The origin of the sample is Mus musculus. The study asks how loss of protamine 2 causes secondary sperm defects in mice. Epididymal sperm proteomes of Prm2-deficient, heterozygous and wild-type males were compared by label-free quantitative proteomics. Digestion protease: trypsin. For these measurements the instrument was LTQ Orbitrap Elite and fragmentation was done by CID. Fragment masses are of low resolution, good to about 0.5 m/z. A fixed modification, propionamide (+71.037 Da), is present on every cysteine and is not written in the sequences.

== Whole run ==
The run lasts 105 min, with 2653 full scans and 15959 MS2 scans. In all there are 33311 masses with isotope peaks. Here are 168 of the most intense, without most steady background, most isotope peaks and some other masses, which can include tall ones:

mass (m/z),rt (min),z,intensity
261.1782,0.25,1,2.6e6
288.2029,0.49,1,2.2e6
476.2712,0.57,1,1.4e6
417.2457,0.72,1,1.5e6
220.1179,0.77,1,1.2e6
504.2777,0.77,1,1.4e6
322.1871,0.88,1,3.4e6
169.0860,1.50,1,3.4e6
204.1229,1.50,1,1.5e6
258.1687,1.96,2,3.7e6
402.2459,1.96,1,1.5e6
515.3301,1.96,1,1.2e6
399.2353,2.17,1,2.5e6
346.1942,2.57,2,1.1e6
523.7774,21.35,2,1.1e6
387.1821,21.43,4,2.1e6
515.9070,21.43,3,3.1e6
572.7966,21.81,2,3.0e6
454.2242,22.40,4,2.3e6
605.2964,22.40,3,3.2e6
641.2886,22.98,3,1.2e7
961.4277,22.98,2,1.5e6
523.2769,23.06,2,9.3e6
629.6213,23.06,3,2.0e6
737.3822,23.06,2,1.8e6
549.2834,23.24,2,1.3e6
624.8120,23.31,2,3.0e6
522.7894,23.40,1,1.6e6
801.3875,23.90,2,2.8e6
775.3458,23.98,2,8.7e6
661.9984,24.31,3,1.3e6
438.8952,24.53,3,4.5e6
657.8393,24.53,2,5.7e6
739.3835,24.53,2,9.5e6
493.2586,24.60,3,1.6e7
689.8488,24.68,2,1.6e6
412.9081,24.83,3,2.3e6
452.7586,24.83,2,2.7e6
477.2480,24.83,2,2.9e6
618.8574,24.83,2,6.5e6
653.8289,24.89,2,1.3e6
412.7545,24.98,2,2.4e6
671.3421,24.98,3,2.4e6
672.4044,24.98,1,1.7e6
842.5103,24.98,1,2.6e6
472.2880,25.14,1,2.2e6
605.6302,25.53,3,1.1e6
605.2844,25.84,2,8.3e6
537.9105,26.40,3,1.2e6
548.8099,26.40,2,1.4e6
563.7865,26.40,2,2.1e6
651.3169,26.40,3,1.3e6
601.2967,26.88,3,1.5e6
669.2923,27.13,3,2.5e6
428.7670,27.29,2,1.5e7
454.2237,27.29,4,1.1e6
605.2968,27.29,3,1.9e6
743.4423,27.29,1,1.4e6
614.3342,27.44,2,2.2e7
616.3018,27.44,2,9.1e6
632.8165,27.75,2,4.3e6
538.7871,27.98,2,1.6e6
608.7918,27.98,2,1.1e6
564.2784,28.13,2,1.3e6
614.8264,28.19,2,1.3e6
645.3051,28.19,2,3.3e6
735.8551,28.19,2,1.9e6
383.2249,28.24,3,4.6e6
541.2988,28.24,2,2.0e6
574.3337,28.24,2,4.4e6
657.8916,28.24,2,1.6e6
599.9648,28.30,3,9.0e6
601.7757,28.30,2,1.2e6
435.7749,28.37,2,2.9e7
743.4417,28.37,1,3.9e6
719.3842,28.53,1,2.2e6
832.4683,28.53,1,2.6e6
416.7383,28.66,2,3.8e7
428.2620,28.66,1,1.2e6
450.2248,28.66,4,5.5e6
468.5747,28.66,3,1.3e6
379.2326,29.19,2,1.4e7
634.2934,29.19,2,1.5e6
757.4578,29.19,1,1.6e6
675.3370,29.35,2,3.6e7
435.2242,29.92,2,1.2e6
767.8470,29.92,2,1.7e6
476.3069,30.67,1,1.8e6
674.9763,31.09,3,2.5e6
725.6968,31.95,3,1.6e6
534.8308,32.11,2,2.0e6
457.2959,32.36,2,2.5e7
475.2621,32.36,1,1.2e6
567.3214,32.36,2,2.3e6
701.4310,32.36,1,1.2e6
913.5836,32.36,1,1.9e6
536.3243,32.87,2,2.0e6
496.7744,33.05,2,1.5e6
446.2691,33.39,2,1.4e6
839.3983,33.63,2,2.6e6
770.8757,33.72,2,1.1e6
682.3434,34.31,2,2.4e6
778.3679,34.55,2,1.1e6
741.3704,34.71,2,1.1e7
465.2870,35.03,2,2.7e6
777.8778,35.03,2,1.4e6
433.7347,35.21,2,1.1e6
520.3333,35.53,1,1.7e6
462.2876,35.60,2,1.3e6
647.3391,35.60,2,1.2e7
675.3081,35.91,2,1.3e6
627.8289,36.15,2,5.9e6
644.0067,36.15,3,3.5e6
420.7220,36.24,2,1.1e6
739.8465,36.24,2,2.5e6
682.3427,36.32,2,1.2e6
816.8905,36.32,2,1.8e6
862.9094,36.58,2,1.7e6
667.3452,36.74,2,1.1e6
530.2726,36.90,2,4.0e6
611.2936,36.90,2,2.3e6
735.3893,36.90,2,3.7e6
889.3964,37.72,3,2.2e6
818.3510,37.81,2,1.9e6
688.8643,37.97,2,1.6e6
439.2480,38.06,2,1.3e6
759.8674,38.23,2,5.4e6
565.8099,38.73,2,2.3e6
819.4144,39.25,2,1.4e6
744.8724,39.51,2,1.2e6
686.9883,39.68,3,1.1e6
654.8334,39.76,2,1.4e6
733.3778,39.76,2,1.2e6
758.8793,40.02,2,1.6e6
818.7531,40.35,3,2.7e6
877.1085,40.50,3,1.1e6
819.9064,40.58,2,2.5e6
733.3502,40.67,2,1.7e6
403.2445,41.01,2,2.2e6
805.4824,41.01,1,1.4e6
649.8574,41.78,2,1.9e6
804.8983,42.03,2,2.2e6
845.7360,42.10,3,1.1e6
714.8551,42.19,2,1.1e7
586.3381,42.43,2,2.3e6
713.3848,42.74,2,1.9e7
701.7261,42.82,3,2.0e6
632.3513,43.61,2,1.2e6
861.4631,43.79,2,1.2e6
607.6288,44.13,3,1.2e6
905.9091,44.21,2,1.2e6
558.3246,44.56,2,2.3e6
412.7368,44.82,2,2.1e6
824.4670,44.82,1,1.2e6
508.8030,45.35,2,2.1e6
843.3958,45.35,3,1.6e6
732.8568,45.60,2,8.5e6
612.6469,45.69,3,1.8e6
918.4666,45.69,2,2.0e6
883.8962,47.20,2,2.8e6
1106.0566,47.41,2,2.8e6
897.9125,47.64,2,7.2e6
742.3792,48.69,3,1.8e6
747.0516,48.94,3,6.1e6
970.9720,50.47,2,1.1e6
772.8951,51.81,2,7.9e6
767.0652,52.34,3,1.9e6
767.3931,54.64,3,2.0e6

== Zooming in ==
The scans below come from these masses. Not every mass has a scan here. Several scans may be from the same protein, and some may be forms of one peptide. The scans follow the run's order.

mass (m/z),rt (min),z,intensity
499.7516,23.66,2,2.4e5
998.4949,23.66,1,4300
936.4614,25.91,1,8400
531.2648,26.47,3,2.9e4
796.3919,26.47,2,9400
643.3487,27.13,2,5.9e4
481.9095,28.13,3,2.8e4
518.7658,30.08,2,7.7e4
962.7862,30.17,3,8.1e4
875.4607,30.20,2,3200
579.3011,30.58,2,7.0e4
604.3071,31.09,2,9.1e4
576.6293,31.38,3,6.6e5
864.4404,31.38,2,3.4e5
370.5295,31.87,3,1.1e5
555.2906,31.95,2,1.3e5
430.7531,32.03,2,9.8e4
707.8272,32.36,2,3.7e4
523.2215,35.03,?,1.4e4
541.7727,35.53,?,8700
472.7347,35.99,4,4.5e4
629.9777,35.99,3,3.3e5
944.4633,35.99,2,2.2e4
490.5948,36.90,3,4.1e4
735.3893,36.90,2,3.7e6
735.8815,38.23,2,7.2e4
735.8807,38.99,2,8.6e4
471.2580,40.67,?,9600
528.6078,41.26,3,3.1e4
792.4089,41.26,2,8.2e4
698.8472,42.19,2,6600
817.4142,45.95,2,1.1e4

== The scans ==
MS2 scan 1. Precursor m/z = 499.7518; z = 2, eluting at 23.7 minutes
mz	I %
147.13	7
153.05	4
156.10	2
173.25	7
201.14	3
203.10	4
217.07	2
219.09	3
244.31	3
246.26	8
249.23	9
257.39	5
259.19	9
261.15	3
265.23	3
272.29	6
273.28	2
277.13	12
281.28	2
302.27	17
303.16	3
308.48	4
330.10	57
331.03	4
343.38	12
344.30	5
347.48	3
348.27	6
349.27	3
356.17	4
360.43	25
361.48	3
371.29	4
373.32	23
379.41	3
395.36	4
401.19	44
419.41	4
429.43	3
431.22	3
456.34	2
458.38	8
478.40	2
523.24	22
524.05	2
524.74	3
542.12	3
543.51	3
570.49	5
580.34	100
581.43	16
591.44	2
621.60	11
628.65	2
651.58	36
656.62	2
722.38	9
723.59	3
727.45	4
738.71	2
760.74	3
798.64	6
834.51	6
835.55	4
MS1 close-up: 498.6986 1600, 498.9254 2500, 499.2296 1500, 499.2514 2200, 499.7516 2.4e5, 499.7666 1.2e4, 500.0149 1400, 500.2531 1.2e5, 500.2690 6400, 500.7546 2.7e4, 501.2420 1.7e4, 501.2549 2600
Ions assigned:
- y1, 147.13
- y2, 246.26
- y3, 360.43
- y4, 523.24
- y5, 580.34
- y6, 651.58
- y7, 722.38
- b2, 277.13
- b3, 348.27
- b2-H2O, 259.19
- b3-H2O, 330.10
- b4-H2O, 401.19
- a2, 249.23
- y3 isotope, 361.48
- y4 isotope, 524.05
- y5 isotope, 581.43
Best candidate: EFAAGYNVK (secure)
From: Phospholipid hydroperoxide glutathione peroxidase GPX4 (Gpx4, O70325)

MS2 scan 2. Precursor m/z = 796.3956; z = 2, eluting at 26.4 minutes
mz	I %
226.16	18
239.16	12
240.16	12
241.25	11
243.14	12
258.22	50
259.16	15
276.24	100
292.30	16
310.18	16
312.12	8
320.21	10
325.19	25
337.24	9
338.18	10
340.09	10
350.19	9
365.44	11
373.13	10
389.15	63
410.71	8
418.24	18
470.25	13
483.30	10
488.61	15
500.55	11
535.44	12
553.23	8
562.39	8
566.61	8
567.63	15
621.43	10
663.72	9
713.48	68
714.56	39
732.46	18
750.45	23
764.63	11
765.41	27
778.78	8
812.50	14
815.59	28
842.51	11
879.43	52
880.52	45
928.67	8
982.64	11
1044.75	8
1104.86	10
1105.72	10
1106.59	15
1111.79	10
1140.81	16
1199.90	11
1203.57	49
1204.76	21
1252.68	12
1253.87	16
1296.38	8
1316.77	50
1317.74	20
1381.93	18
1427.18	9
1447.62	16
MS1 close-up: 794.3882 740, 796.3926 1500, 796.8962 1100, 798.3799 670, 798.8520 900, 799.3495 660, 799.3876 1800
Ions assigned:
- y2, 276.24
- y3, 389.15
- y6, 713.48
- y7, 842.51
- b2, 320.21
- b5, 621.43
- b6, 750.45
- b7, 879.43
- b10, 1203.57
- b11, 1316.77
- y2-H2O, 258.22
- b6-H2O, 732.46
- a2, 292.30
- y6 isotope, 714.56
- b10 isotope, 1204.76
- b11 isotope, 1317.74
Best candidate: RYGPM(ox)EEPQVIEK (secure)
From: Phospholipid hydroperoxide glutathione peroxidase GPX4 (Gpx4, O70325)

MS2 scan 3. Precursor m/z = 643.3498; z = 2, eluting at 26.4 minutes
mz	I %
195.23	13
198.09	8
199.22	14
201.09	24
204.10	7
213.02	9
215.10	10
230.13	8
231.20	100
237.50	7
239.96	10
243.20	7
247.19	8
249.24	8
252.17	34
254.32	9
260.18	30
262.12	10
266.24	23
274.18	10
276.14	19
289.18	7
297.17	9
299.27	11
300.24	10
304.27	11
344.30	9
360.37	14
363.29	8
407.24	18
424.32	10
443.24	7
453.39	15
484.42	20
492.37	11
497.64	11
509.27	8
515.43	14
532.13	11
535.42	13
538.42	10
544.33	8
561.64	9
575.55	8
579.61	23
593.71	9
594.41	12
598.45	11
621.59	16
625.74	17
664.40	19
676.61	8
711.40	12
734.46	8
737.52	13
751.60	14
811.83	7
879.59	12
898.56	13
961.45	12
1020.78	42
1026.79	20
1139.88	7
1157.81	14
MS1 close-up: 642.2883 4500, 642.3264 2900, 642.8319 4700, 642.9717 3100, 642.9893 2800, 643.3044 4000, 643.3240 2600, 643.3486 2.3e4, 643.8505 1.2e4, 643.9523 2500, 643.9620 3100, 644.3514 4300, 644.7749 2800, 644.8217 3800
Ions assigned:
- y2, 260.18
- y3, 407.24
- y4, 535.42
- y8, 1020.78
- y9, 1157.81
- y9++, 579.61
- b2, 266.24
- b4, 509.27
- b6, 751.60
- b7, 879.59
- b8, 1026.79
- y2-NH3, 243.20
- b2-NH3, 249.24
- b3-NH3, 363.29
- b4-NH3, 492.37
- b6-NH3, 734.46
Best candidate: KHNEEIQFLK (secure)
From: Axonemal dynein light intermediate polypeptide 1 (Dnali1, Q8BVN8)

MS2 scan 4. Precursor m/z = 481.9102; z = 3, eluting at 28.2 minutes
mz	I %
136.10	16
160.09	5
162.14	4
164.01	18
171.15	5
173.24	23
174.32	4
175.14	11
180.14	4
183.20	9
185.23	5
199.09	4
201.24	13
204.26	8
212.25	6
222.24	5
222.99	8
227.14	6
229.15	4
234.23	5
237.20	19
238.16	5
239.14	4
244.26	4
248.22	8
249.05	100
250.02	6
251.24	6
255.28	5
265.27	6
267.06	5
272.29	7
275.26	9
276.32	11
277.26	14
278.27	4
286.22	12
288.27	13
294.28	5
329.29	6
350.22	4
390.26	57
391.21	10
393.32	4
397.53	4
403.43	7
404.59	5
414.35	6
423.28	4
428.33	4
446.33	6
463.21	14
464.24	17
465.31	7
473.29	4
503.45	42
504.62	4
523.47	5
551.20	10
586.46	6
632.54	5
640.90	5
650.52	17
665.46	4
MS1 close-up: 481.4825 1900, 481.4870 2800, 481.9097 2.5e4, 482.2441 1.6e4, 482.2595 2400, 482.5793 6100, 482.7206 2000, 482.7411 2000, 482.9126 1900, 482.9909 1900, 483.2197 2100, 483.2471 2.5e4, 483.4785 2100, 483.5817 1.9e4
Ions assigned:
- y1, 175.14
- y2, 276.32
- y3, 390.26
- y4, 503.45
- y5, 650.52
- b2, 277.26
- b3, 414.35
- b4, 551.20
- a2, 249.05
- imm Y, 136.10
- y3 isotope, 391.21
- y4 isotope, 504.62
Best candidate: YLHHQDFLNTR (secure)
From: Protein FAM228B (Fam228b, Q497Q6)

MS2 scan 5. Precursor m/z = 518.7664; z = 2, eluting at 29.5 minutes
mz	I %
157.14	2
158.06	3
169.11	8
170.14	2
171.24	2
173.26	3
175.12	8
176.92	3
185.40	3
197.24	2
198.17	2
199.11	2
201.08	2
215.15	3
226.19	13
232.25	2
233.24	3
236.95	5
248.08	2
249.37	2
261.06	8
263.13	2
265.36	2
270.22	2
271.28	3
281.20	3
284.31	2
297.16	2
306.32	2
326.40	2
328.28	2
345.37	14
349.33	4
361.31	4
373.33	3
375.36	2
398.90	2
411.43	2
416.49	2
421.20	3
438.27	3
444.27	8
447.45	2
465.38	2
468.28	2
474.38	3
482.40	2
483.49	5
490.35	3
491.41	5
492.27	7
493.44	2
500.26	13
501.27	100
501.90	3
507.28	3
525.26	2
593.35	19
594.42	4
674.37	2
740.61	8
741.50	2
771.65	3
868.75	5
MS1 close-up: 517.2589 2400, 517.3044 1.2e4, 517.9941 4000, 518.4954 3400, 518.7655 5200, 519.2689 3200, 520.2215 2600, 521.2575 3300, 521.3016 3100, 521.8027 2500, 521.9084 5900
Ions assigned:
- y1, 175.12
- y2, 232.25
- y3, 345.37
- y4, 492.27
- y5, 593.35
- y6, 740.61
- b2, 169.11
- b4, 444.27
- y1-NH3, 158.06
- y2-NH3, 215.15
- y4 isotope, 493.44
- y5 isotope, 594.42
- y6 isotope, 741.50
Best candidate: APQFTM(ox)LGR (secure)
From: Ciliary microtubule associated protein 1B (Cimap1b, Q5M8M2)

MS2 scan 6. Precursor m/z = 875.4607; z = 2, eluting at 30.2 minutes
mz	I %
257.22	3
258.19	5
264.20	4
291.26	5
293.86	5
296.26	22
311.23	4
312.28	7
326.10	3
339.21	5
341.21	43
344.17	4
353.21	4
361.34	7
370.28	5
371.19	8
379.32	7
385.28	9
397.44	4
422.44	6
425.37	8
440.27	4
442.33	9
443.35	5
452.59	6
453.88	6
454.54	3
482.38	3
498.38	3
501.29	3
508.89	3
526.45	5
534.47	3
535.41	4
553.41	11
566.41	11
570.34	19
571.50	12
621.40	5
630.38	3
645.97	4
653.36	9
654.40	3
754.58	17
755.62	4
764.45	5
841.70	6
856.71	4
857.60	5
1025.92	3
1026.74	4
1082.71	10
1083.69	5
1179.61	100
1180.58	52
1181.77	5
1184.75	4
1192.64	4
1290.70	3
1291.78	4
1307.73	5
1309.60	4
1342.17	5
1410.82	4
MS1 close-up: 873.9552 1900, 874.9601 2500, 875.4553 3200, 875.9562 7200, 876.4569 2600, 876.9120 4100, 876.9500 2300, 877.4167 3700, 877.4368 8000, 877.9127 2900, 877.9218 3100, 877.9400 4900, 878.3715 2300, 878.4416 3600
Ions assigned:
- y3, 341.21
- y5, 566.41
- y6, 653.36
- y7, 754.58
- y8, 841.70
- y11, 1082.71
- y12, 1179.61
- y13, 1307.73
- b4, 442.33
- b5, 570.34
- y13-NH3, 1290.70
- b3-H2O, 296.26
- b4-NH3, 425.37
- b5-NH3, 553.41
- y7 isotope, 755.62
- y11 isotope, 1083.69
- y12 isotope, 1180.58
Best candidate: VTIQQPGPSSTSPQPPK picked at isotope +1 (favoured); alternatively VTIQ(deam)QPGPSSTSPQPPK (outside chance)
From: Axonemal dynein light intermediate polypeptide 1 (Dnali1, Q8BVN8)

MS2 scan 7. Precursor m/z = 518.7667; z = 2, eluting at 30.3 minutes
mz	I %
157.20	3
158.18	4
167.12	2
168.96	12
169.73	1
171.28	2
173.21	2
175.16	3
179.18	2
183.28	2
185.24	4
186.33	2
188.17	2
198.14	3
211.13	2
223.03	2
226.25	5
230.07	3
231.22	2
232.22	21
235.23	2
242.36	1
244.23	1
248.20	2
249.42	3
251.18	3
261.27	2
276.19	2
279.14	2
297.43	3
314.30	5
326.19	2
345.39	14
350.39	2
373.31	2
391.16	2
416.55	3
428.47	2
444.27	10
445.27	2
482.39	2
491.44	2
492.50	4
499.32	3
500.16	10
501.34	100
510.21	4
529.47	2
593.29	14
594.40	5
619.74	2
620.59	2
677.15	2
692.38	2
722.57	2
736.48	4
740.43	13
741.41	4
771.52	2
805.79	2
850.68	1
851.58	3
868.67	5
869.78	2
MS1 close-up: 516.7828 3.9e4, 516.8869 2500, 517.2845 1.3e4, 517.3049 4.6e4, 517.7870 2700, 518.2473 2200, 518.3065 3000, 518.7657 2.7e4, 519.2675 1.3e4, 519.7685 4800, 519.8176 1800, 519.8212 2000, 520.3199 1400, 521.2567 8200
The same precursor as scan 5. Shared peaks include scan 5's b2, b4, y1, y2, y3, y4, y5 and y6.
Ions assigned:
- y1, 175.16
- y2, 232.22
- y3, 345.39
- y4, 492.50
- y5, 593.29
- y6, 740.43
- y7, 868.67
- b2, 168.96
- b4, 444.27
- y1-H2O, 157.20
- y1-NH3, 158.18
- y6-H2O, 722.57
- y7-NH3, 851.58
- b4 isotope, 445.27
- y5 isotope, 594.40
- y6 isotope, 741.41
- y7 isotope, 869.78
Best candidate: APQFTM(ox)LGR (secure)
From: Ciliary microtubule associated protein 1B (Cimap1b, Q5M8M2)

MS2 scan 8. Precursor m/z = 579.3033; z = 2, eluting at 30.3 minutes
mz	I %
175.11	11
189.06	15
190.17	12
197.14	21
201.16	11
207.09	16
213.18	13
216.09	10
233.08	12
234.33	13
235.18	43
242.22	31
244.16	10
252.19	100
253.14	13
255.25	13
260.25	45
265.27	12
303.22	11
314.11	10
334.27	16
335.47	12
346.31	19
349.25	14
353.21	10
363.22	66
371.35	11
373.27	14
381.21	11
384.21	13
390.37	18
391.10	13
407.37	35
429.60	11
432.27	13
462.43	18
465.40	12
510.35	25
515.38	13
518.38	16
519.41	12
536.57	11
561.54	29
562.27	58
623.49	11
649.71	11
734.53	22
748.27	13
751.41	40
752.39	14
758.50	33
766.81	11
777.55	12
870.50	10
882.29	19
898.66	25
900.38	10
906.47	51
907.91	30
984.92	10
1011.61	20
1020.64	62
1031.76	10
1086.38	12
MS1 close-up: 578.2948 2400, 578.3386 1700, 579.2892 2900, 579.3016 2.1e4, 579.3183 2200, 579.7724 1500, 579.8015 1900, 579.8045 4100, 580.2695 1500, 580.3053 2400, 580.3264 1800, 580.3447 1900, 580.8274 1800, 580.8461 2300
Relative to scan 3, this peptide measures about 128.09 Da lighter. Recurring here: that scan's y2, y3 and y8. Shifted by that mass: that scan's b4 to 381.21 (b3 here), b6 to 623.49 (b5 here), b7 to 751.41 (b6 here).
Ions assigned:
- y2, 260.25
- y3, 407.37
- y6, 777.55
- y7, 906.47
- y8, 1020.64
- b2, 252.19
- b3, 381.21
- b4, 510.35
- b5, 623.49
- b6, 751.41
- b8, 1011.61
- y2-H2O, 242.22
- y3-NH3, 390.37
- y4-NH3, 518.38
- b2-NH3, 235.18
- b3-H2O, 363.22
- a3, 353.21
- a7, 870.50
- b6 isotope, 752.39
Best candidate: HNEEIQFLK (secure)
From: Axonemal dynein light intermediate polypeptide 1 (Dnali1, Q8BVN8)

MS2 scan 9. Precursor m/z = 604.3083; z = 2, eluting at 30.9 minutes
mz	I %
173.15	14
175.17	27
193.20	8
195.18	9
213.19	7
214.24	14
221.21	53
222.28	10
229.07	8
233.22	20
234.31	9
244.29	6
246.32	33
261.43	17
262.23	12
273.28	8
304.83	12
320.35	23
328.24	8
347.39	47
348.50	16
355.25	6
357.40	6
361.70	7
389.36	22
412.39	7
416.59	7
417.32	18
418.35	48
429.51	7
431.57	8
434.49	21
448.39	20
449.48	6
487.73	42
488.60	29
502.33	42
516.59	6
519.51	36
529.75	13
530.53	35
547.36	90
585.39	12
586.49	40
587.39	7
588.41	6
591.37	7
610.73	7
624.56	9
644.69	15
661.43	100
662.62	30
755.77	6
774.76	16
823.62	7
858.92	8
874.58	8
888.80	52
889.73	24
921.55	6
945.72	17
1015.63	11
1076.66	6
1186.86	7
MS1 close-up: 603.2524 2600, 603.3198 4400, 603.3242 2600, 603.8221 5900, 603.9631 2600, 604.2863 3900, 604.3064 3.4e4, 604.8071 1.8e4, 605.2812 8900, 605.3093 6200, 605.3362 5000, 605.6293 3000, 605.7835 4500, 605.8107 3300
Ions assigned:
- y1, 175.17
- y2, 246.32
- y3, 347.39
- y4, 418.35
- y5, 547.36
- y6, 661.43
- y8, 888.80
- b2, 221.21
- b3, 320.35
- b4-NH3, 417.32
- b10-H2O, 1015.63
- a2, 193.20
- y6 isotope, 662.62
- y8 isotope, 889.73
Best candidate: YGVNLNEATAR (secure)
From: Ankyrin repeat domain-containing protein 45 (Ankrd45, Q810N6)

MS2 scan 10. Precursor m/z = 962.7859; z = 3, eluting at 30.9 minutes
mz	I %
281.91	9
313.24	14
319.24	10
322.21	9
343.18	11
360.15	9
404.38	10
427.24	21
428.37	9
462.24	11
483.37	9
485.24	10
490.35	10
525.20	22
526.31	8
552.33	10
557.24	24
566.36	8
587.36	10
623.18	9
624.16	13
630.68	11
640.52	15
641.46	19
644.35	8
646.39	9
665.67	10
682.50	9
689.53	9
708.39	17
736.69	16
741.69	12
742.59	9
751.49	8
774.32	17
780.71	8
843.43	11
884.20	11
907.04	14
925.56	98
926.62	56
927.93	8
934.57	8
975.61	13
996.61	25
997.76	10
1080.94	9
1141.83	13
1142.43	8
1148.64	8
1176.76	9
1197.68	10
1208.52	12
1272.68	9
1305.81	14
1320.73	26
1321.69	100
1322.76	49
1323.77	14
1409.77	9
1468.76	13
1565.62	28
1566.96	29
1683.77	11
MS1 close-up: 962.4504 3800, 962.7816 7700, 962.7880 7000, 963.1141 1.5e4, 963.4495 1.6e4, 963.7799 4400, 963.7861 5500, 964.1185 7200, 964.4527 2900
Ions assigned:
- y5, 557.24
- y6, 644.35
- y7, 741.69
- y9, 925.56
- y10, 996.61
- y13, 1197.68
- y16, 1468.76
- b5, 525.20
- b11, 1208.52
- b12, 1321.69
- b3-NH3, 322.21
- b6-NH3, 623.18
- b5 isotope, 526.31
- y9 isotope, 926.62
- y10 isotope, 997.76
- b12 isotope, 1322.76
Best candidate: SNHADN(deam)PTNQQLPPSSGGSAPSPSPSPTR (outside chance); alternatively SN(deam)HADNPTNQQLPPSSGGSAPSPSPSPTR (outside chance); alternatively SNHADNPTNQQLPPSSGGSAPSPSPSPTR picked at isotope +1 (outside chance); alternatively SNHADNPTN(deam)QQLPPSSGGSAPSPSPSPTR (outside chance)
From: Alpha-N-acetylgalactosaminide alpha-2,6-sialyltransferase 2 (St6galnac2, C0J8I2), if the peptide is right

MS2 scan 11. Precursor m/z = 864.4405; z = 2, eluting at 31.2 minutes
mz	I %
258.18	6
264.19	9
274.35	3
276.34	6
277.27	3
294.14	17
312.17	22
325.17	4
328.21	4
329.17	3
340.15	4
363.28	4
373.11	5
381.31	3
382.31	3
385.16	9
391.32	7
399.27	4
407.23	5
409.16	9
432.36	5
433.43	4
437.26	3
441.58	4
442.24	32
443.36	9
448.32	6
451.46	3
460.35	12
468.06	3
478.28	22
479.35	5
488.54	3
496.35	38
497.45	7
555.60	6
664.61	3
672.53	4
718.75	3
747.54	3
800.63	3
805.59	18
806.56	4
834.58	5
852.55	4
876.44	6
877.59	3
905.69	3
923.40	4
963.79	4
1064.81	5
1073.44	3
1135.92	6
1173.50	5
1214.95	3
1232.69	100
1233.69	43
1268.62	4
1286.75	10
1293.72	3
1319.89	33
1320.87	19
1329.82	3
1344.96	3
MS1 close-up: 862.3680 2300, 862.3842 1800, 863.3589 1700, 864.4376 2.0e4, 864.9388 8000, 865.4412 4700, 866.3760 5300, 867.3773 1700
Ions assigned:
- y3, 385.16
- y4, 442.24
- y5, 555.60
- y7, 805.59
- y9, 963.79
- y10, 1064.81
- y11, 1135.92
- y12, 1232.69
- y13, 1319.89
- b4, 409.16
- b5, 496.35
- b7, 664.61
- b9, 852.55
- b10, 923.40
- b12, 1173.50
- b13, 1286.75
- b4-H2O, 391.32
- b5-H2O, 478.28
- b8-H2O, 747.54
- b9-H2O, 834.58
- b13-H2O, 1268.62
- a4, 381.31
- y4 isotope, 443.36
- b5-H2O isotope, 479.35
- b5 isotope, 497.45
- y7 isotope, 806.56
- y12 isotope, 1233.69
- y13 isotope, 1320.87
Best candidate: SPSHSPATSASYIGPIR (secure)
From: Alpha-N-acetylgalactosaminide alpha-2,6-sialyltransferase 2 (St6galnac2, C0J8I2)

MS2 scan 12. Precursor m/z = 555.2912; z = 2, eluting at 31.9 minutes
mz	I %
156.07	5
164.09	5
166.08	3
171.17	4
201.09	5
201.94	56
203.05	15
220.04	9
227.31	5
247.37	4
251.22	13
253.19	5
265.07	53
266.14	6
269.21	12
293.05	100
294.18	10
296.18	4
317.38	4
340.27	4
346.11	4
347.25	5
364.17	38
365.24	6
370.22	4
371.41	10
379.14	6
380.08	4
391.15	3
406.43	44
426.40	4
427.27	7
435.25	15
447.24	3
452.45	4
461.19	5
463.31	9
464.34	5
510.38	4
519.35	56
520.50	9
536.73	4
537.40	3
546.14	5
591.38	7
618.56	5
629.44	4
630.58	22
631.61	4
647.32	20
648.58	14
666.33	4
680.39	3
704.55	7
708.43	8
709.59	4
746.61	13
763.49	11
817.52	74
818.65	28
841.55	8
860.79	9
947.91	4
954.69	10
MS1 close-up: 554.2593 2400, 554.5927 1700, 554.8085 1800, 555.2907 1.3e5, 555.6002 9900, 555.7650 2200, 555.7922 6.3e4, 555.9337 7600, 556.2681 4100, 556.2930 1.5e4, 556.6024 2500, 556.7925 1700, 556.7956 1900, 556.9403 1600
Ions assigned:
- y1, 156.07
- y2, 269.21
- y3, 406.43
- y4, 519.35
- y5, 647.32
- y6, 746.61
- y7, 817.52
- b2, 293.05
- b3, 364.17
- b4, 463.31
- b5, 591.38
- b6, 704.55
- b7, 841.55
- b8, 954.69
- y2-H2O, 251.22
- b3-H2O, 346.11
- a2, 265.07
- a4, 435.25
- b3 isotope, 365.24
- y4 isotope, 520.50
- y7 isotope, 818.65
Best candidate: YEAVQLHLH (secure)
From: Carbonic anhydrase 4 (Ca4, Q64444)

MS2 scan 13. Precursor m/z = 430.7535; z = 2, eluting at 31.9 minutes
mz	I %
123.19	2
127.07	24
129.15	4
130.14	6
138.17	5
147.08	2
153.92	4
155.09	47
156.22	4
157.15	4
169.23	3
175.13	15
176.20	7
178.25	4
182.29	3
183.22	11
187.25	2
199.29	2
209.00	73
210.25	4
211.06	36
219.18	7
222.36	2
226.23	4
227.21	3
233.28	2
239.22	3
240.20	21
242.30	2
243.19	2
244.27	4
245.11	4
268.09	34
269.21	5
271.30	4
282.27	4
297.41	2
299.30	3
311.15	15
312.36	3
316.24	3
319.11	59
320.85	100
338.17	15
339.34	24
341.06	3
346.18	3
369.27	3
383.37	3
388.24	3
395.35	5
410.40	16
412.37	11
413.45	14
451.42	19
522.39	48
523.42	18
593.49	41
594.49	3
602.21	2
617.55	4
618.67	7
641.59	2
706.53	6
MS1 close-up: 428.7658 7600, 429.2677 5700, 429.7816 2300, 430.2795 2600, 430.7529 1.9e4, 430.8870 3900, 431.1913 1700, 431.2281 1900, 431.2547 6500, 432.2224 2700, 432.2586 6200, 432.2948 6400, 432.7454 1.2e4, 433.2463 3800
Ions assigned:
- y1, 175.13
- y2, 338.17
- y3, 451.42
- y4, 522.39
- y5, 593.49
- y6, 706.53
- b2, 155.09
- b3, 268.09
- b4, 339.34
- b5, 410.40
- a2, 127.07
- a3, 240.20
- y5 isotope, 594.49
Best candidate: GPIAALYR (secure)
From: Ciliary microtubule associated protein 1B (Cimap1b, Q5M8M2)

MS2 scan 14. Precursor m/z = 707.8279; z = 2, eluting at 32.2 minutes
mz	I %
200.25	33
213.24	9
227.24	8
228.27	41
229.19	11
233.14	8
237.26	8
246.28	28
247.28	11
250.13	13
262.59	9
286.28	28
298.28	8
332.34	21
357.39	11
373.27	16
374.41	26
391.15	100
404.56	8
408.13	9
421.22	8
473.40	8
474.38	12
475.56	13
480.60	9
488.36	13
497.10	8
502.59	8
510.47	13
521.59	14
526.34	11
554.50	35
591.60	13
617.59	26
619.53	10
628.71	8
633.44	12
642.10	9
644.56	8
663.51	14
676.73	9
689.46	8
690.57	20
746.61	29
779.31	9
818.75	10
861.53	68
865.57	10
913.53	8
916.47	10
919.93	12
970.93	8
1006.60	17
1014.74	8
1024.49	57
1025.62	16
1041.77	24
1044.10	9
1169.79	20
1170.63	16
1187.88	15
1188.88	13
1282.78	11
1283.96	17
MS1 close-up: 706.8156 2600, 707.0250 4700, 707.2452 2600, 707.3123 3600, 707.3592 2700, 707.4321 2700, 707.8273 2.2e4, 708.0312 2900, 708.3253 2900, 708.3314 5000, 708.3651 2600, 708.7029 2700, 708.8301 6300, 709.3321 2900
Ions assigned:
- y2, 246.28
- y4, 502.59
- y5, 617.59
- y6, 746.61
- y7, 861.53
- y8, 1024.49
- y9, 1187.88
- b2, 228.27
- b3, 391.15
- b4, 554.50
- b7, 913.53
- b8, 1041.77
- b9, 1169.79
- b10, 1282.78
- y3-NH3, 357.39
- y8-H2O, 1006.60
- b3-H2O, 373.27
- a2, 200.25
- a4, 526.34
- y3 or b3-NH3, 374.41
- b10++ or y10-H2O++, 642.10
- y8 isotope, 1025.62
- b9 isotope, 1170.63
- y9 isotope, 1188.88
Best candidate: NLYYDEDQKLN (secure)
From: Carbonic anhydrase 4 (Ca4, Q64444)

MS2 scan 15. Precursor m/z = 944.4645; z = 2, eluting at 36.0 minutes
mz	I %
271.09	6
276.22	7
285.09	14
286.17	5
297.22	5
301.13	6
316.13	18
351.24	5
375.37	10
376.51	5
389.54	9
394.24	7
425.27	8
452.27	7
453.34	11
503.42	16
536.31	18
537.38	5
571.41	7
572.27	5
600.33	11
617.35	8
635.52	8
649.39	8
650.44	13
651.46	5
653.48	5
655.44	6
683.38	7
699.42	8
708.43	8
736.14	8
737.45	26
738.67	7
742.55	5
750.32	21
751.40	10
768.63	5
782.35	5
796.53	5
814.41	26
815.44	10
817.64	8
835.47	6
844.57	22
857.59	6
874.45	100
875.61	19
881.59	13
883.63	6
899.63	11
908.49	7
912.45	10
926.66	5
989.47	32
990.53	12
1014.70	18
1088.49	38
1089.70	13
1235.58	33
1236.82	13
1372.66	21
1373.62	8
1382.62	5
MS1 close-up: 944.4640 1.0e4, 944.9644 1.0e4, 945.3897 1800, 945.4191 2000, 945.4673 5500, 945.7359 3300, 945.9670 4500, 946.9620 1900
Ions assigned:
- y2, 276.22
- y3, 375.37
- y4, 503.42
- y5, 650.44
- y6, 737.45
- y7, 874.45
- y8, 989.47
- y9, 1088.49
- y10, 1235.58
- y11, 1372.66
- y14++, 844.57
- b6, 653.48
- b8, 899.63
- b9, 1014.70
- b4-H2O, 351.24
- b6-H2O, 635.52
- b7-H2O, 782.35
- b8-H2O, 881.59
- y5 isotope, 651.46
- y7 isotope, 875.61
- y8 isotope, 990.53
- y11 isotope, 1373.62
Best candidate: TVPAM(ox)HFVDHSFQVTR (secure)
From: Zona pellucida-binding protein 2 (Zpbp2, Q6X786)

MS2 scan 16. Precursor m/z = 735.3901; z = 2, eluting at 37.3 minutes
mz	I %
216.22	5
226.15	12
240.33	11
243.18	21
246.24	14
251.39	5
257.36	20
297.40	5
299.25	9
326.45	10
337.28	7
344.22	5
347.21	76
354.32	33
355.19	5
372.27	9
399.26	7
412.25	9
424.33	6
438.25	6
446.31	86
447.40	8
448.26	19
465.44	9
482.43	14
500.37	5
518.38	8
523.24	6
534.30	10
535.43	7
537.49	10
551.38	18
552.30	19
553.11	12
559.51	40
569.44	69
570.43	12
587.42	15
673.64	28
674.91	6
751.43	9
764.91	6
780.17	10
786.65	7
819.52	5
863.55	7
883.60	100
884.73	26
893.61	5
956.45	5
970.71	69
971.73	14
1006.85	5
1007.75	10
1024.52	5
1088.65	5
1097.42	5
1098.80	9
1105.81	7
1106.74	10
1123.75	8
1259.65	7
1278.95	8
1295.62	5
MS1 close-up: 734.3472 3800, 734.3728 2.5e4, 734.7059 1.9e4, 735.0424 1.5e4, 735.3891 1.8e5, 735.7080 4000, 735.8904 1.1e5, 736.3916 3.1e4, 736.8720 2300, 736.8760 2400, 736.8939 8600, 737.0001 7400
Ions assigned:
- y2, 246.24
- y3, 347.21
- y4, 446.31
- y5, 559.51
- y6, 673.64
- y6++, 337.28
- y7, 786.65
- y8, 883.60
- y9, 970.71
- y10, 1098.80
- b3, 372.27
- b4, 500.37
- b5, 587.42
- b9, 1024.52
- b10, 1123.75
- b12, 1295.62
- b2-H2O, 226.15
- b3-H2O, 354.32
- b4-H2O, 482.43
- b5-H2O, 569.44
- b8-H2O, 893.61
- b10-H2O, 1105.81
- b10-NH3, 1106.74
- a2, 216.22
- a3, 344.22
- y4 isotope, 447.40
- y8 isotope, 884.73
- y9 isotope, 971.73
Best candidate: ENQQSPINIVTAR (secure)
From: Carbonic anhydrase 4 (Ca4, Q64444)

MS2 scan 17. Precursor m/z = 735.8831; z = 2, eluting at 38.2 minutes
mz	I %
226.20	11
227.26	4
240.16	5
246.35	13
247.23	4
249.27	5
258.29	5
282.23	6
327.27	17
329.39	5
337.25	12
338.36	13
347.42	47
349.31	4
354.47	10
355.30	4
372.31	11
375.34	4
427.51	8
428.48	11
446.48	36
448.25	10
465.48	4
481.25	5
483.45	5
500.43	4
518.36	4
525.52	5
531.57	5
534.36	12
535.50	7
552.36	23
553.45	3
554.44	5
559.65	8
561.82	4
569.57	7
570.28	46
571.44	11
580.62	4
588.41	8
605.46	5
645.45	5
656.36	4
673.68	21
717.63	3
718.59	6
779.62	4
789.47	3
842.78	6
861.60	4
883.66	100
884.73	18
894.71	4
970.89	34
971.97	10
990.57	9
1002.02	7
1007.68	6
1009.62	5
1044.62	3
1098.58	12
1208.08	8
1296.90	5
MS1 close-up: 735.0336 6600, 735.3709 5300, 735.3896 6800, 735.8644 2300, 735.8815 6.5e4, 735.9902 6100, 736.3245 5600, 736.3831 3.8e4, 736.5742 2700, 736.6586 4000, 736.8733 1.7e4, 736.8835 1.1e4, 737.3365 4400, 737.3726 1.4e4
Relative to scan 16, the neutral mass is about 0.99 Da heavier. Recurring here: that scan's y3, y4, y5, y6, y6++, y8, y9 and y10.
Ions assigned:
- y2, 246.35
- y3, 347.42
- y4, 446.48
- y5, 559.65
- y6, 673.68
- y6++, 337.25
- y8, 883.66
- y9, 970.89
- y10, 1098.58
- b5, 588.41
- b12, 1296.90
- y3-H2O, 329.39
- y4-H2O, 428.48
- b2-H2O, 226.20
- b4-H2O, 483.45
- b5-H2O, 570.28
- b8-H2O, 894.71
- b9-H2O, 1007.68
- y8 isotope, 884.73
- y9 isotope, 971.97
Best candidate: ENQ(deam)QSPINIVTAR (uncertain); alternatively ENQQ(deam)SPINIVTAR (outside chance); alternatively EN(deam)QQSPINIVTAR (outside chance)
The fragments leave the site open.
From: Carbonic anhydrase 4 (Ca4, Q64444)

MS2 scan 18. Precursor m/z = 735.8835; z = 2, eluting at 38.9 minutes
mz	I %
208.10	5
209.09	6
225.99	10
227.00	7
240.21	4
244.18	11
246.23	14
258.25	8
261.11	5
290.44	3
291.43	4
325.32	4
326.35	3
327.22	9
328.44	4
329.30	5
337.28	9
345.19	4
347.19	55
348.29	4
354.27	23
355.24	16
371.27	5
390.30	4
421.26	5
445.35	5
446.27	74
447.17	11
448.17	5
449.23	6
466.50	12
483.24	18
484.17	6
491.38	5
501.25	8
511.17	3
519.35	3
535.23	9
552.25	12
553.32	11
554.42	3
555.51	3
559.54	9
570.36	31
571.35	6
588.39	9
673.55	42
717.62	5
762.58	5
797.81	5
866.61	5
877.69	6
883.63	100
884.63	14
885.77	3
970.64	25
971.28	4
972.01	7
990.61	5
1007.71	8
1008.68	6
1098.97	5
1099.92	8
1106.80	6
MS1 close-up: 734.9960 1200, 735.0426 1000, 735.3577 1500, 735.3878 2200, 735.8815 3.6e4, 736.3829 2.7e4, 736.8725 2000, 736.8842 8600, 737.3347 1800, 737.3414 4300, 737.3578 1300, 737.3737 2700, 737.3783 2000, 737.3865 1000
Relative to scan 16, this peptide measures about 0.99 Da heavier. The peaks in common include that scan's y2, y3, y4, y5, y6, y6++, y8 and y9.
Ions assigned:
- y2, 246.23
- y3, 347.19
- y4, 446.27
- y5, 559.54
- y6, 673.55
- y6++, 337.28
- y8, 883.63
- y9, 970.64
- y10, 1099.92
- b2, 244.18
- b4, 501.25
- b5, 588.39
- y3-H2O, 329.30
- y8-NH3, 866.61
- b2-H2O, 225.99
- b3-H2O, 354.27
- b4-H2O, 483.24
- b5-H2O, 570.36
- b9-H2O, 1007.71
- y4 isotope, 447.17
- y8 isotope, 884.63
Best candidate: ENQQ(deam)SPINIVTAR (uncertain); alternatively ENQ(deam)QSPINIVTAR (uncertain); alternatively EN(deam)QQSPINIVTAR (outside chance)
The fragments leave the site open.
From: Carbonic anhydrase 4 (Ca4, Q64444)

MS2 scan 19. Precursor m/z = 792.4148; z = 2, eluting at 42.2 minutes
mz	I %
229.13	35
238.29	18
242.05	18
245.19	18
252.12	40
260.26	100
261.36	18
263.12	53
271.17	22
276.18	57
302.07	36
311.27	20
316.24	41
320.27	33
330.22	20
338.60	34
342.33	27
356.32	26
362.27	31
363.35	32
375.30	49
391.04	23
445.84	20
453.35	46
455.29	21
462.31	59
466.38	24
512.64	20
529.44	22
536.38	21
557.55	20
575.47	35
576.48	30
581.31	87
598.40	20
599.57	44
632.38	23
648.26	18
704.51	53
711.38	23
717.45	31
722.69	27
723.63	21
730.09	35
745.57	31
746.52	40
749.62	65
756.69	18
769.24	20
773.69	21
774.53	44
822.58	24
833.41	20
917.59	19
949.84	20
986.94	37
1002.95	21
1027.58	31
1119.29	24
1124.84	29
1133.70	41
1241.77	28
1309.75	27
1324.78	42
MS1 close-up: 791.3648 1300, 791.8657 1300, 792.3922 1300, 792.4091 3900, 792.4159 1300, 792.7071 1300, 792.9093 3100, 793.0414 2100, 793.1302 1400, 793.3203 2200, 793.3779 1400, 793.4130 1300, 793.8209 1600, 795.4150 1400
Ions assigned:
- y2, 260.26
- y3, 375.30
- y6, 745.57
- b2, 263.12
- b3, 362.27
- b6, 711.38
- b6++, 356.32
- b11, 1324.78
- b2-H2O, 245.19
- b5 or y5-H2O, 598.40
Best candidate: M(ox)DVVHLQEQLDLK (probable)
From: Axonemal dynein light intermediate polypeptide 1 (Dnali1, Q8BVN8)

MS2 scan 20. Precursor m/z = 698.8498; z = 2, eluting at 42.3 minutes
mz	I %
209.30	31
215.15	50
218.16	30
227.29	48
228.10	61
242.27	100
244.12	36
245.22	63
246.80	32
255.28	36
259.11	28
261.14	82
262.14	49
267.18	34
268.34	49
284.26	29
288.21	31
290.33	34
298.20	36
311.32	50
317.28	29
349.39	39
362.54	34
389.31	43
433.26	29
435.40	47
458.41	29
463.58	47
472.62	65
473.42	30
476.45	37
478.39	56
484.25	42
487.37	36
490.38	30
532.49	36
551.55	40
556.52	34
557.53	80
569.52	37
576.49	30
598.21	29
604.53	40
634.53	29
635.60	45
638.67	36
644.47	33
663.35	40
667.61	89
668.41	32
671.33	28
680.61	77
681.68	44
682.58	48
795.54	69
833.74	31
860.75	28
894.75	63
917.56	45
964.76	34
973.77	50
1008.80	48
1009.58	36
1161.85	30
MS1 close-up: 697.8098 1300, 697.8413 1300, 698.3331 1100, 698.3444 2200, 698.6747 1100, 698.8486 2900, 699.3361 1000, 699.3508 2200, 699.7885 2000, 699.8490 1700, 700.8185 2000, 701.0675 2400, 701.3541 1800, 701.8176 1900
Ions assigned:
- y2, 261.14
- y4, 433.26
- y6, 667.61
- y7, 795.54
- y8, 894.75
- y9, 1008.80
- b3, 242.27
- b4, 389.31
- b9, 964.76
- y6 isotope, 668.41
Best candidate: IGAFNVQSFGDNK (probable)
From: Deoxyribonuclease-1-like 2 (Dnase1l2, Q9D1G0)

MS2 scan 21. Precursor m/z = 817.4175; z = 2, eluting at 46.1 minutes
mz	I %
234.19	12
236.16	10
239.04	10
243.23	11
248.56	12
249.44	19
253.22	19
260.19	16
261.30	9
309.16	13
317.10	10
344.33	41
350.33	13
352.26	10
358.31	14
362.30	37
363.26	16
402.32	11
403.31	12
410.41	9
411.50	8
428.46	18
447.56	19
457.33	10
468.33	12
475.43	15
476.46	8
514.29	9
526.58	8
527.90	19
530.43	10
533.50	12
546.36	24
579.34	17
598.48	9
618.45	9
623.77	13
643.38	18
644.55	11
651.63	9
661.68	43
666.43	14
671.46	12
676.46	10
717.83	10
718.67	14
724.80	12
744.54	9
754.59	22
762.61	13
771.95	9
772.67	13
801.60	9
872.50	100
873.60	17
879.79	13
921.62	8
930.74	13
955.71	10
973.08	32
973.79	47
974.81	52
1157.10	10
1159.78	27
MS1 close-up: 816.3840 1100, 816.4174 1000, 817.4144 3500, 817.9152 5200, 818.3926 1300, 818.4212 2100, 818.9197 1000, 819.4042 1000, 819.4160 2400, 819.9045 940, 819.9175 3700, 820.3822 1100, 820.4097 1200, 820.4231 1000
Ions assigned:
- y2, 260.19
- y8, 872.50
- y9, 973.79
- b3, 362.30
- b5, 661.68
- b6, 762.61
- b3-H2O, 344.33
- b4-H2O, 457.33
- b5-H2O, 643.38
- b6-H2O, 744.54
- b7-H2O, 801.60
- b4 or y4, 475.43
- y6 or y12++, 718.67
- y10 or b10, 1159.78
- y8 isotope, 873.60
Best candidate: PTYLWTGPNENTLK (secure)
From: Zona pellucida-binding protein 2 (Zpbp2, Q6X786)

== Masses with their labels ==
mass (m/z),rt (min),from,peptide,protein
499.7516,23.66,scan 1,EFAAGYNVK,Gpx4
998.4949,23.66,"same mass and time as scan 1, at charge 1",EFAAGYNVK,Gpx4
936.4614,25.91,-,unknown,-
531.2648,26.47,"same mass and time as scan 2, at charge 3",RYGPM(ox)EEPQVIEK,Gpx4
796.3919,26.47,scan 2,RYGPM(ox)EEPQVIEK,Gpx4
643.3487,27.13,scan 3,KHNEEIQFLK,Dnali1
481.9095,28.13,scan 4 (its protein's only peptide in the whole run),YLHHQDFLNTR,Fam228b (rests on one peptide)
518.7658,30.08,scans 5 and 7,APQFTM(ox)LGR,Cimap1b
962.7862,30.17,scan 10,SNHADN(deam)PTNQQLPPSSGGSAPSPSPSPTR (only a guess),"St6galnac2, if the peptide is right"
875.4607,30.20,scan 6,VTIQQPGPSSTSPQPPK picked at isotope +1 (modification uncertain),Dnali1
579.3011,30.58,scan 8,HNEEIQFLK,Dnali1
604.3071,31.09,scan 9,YGVNLNEATAR,Ankrd45
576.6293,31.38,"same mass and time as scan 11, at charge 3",SPSHSPATSASYIGPIR,St6galnac2
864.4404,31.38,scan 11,SPSHSPATSASYIGPIR,St6galnac2
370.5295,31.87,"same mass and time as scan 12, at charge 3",YEAVQLHLH,Ca4
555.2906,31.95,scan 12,YEAVQLHLH,Ca4
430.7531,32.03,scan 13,GPIAALYR,Cimap1b
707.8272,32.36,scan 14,NLYYDEDQKLN,Ca4
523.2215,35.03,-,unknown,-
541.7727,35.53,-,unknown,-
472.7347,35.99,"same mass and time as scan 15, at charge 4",TVPAM(ox)HFVDHSFQVTR,Zpbp2
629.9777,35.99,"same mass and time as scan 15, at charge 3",TVPAM(ox)HFVDHSFQVTR,Zpbp2
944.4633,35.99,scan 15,TVPAM(ox)HFVDHSFQVTR,Zpbp2
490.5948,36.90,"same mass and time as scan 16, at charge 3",ENQQSPINIVTAR,Ca4
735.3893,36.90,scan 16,ENQQSPINIVTAR,Ca4
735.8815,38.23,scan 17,ENQ(deam)QSPINIVTAR (site uncertain),Ca4
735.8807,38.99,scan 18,ENQQ(deam)SPINIVTAR (site uncertain),Ca4
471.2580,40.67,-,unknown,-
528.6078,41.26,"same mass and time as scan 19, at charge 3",M(ox)DVVHLQEQLDLK,Dnali1
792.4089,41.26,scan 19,M(ox)DVVHLQEQLDLK,Dnali1
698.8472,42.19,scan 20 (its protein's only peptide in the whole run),IGAFNVQSFGDNK,Dnase1l2 (rests on one peptide)
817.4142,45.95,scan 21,PTYLWTGPNENTLK,Zpbp2

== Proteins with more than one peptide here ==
- Scans 1 and 2: 2 peptides of Phospholipid hydroperoxide glutathione peroxidase GPX4 (Gpx4, O70325). These scans cover residues 118-126 and 179-191 of its 197 residues.
- Scans 3, 6, 8 and 19: 4 peptides of Axonemal dynein light intermediate polypeptide 1 (Dnali1, Q8BVN8). These scans cover residues 33-49, 97-109 and 231-240 of its 258 residues.
- Scans 5, 7 and 13: 2 peptides of Ciliary microtubule associated protein 1B (Cimap1b, Q5M8M2). These scans cover residues 17-24 and 199-207 of its 238 residues.
- Scans 12, 14, 16, 17 and 18: 3 peptides of Carbonic anhydrase 4 (Ca4, Q64444). These scans cover residues 47-59, 108-116 and 248-258 of its 305 residues.
- Scans 15 and 21: 2 peptides of Zona pellucida-binding protein 2 (Zpbp2, Q6X786). These scans cover residues 67-80 and 258-273 of its 326 residues.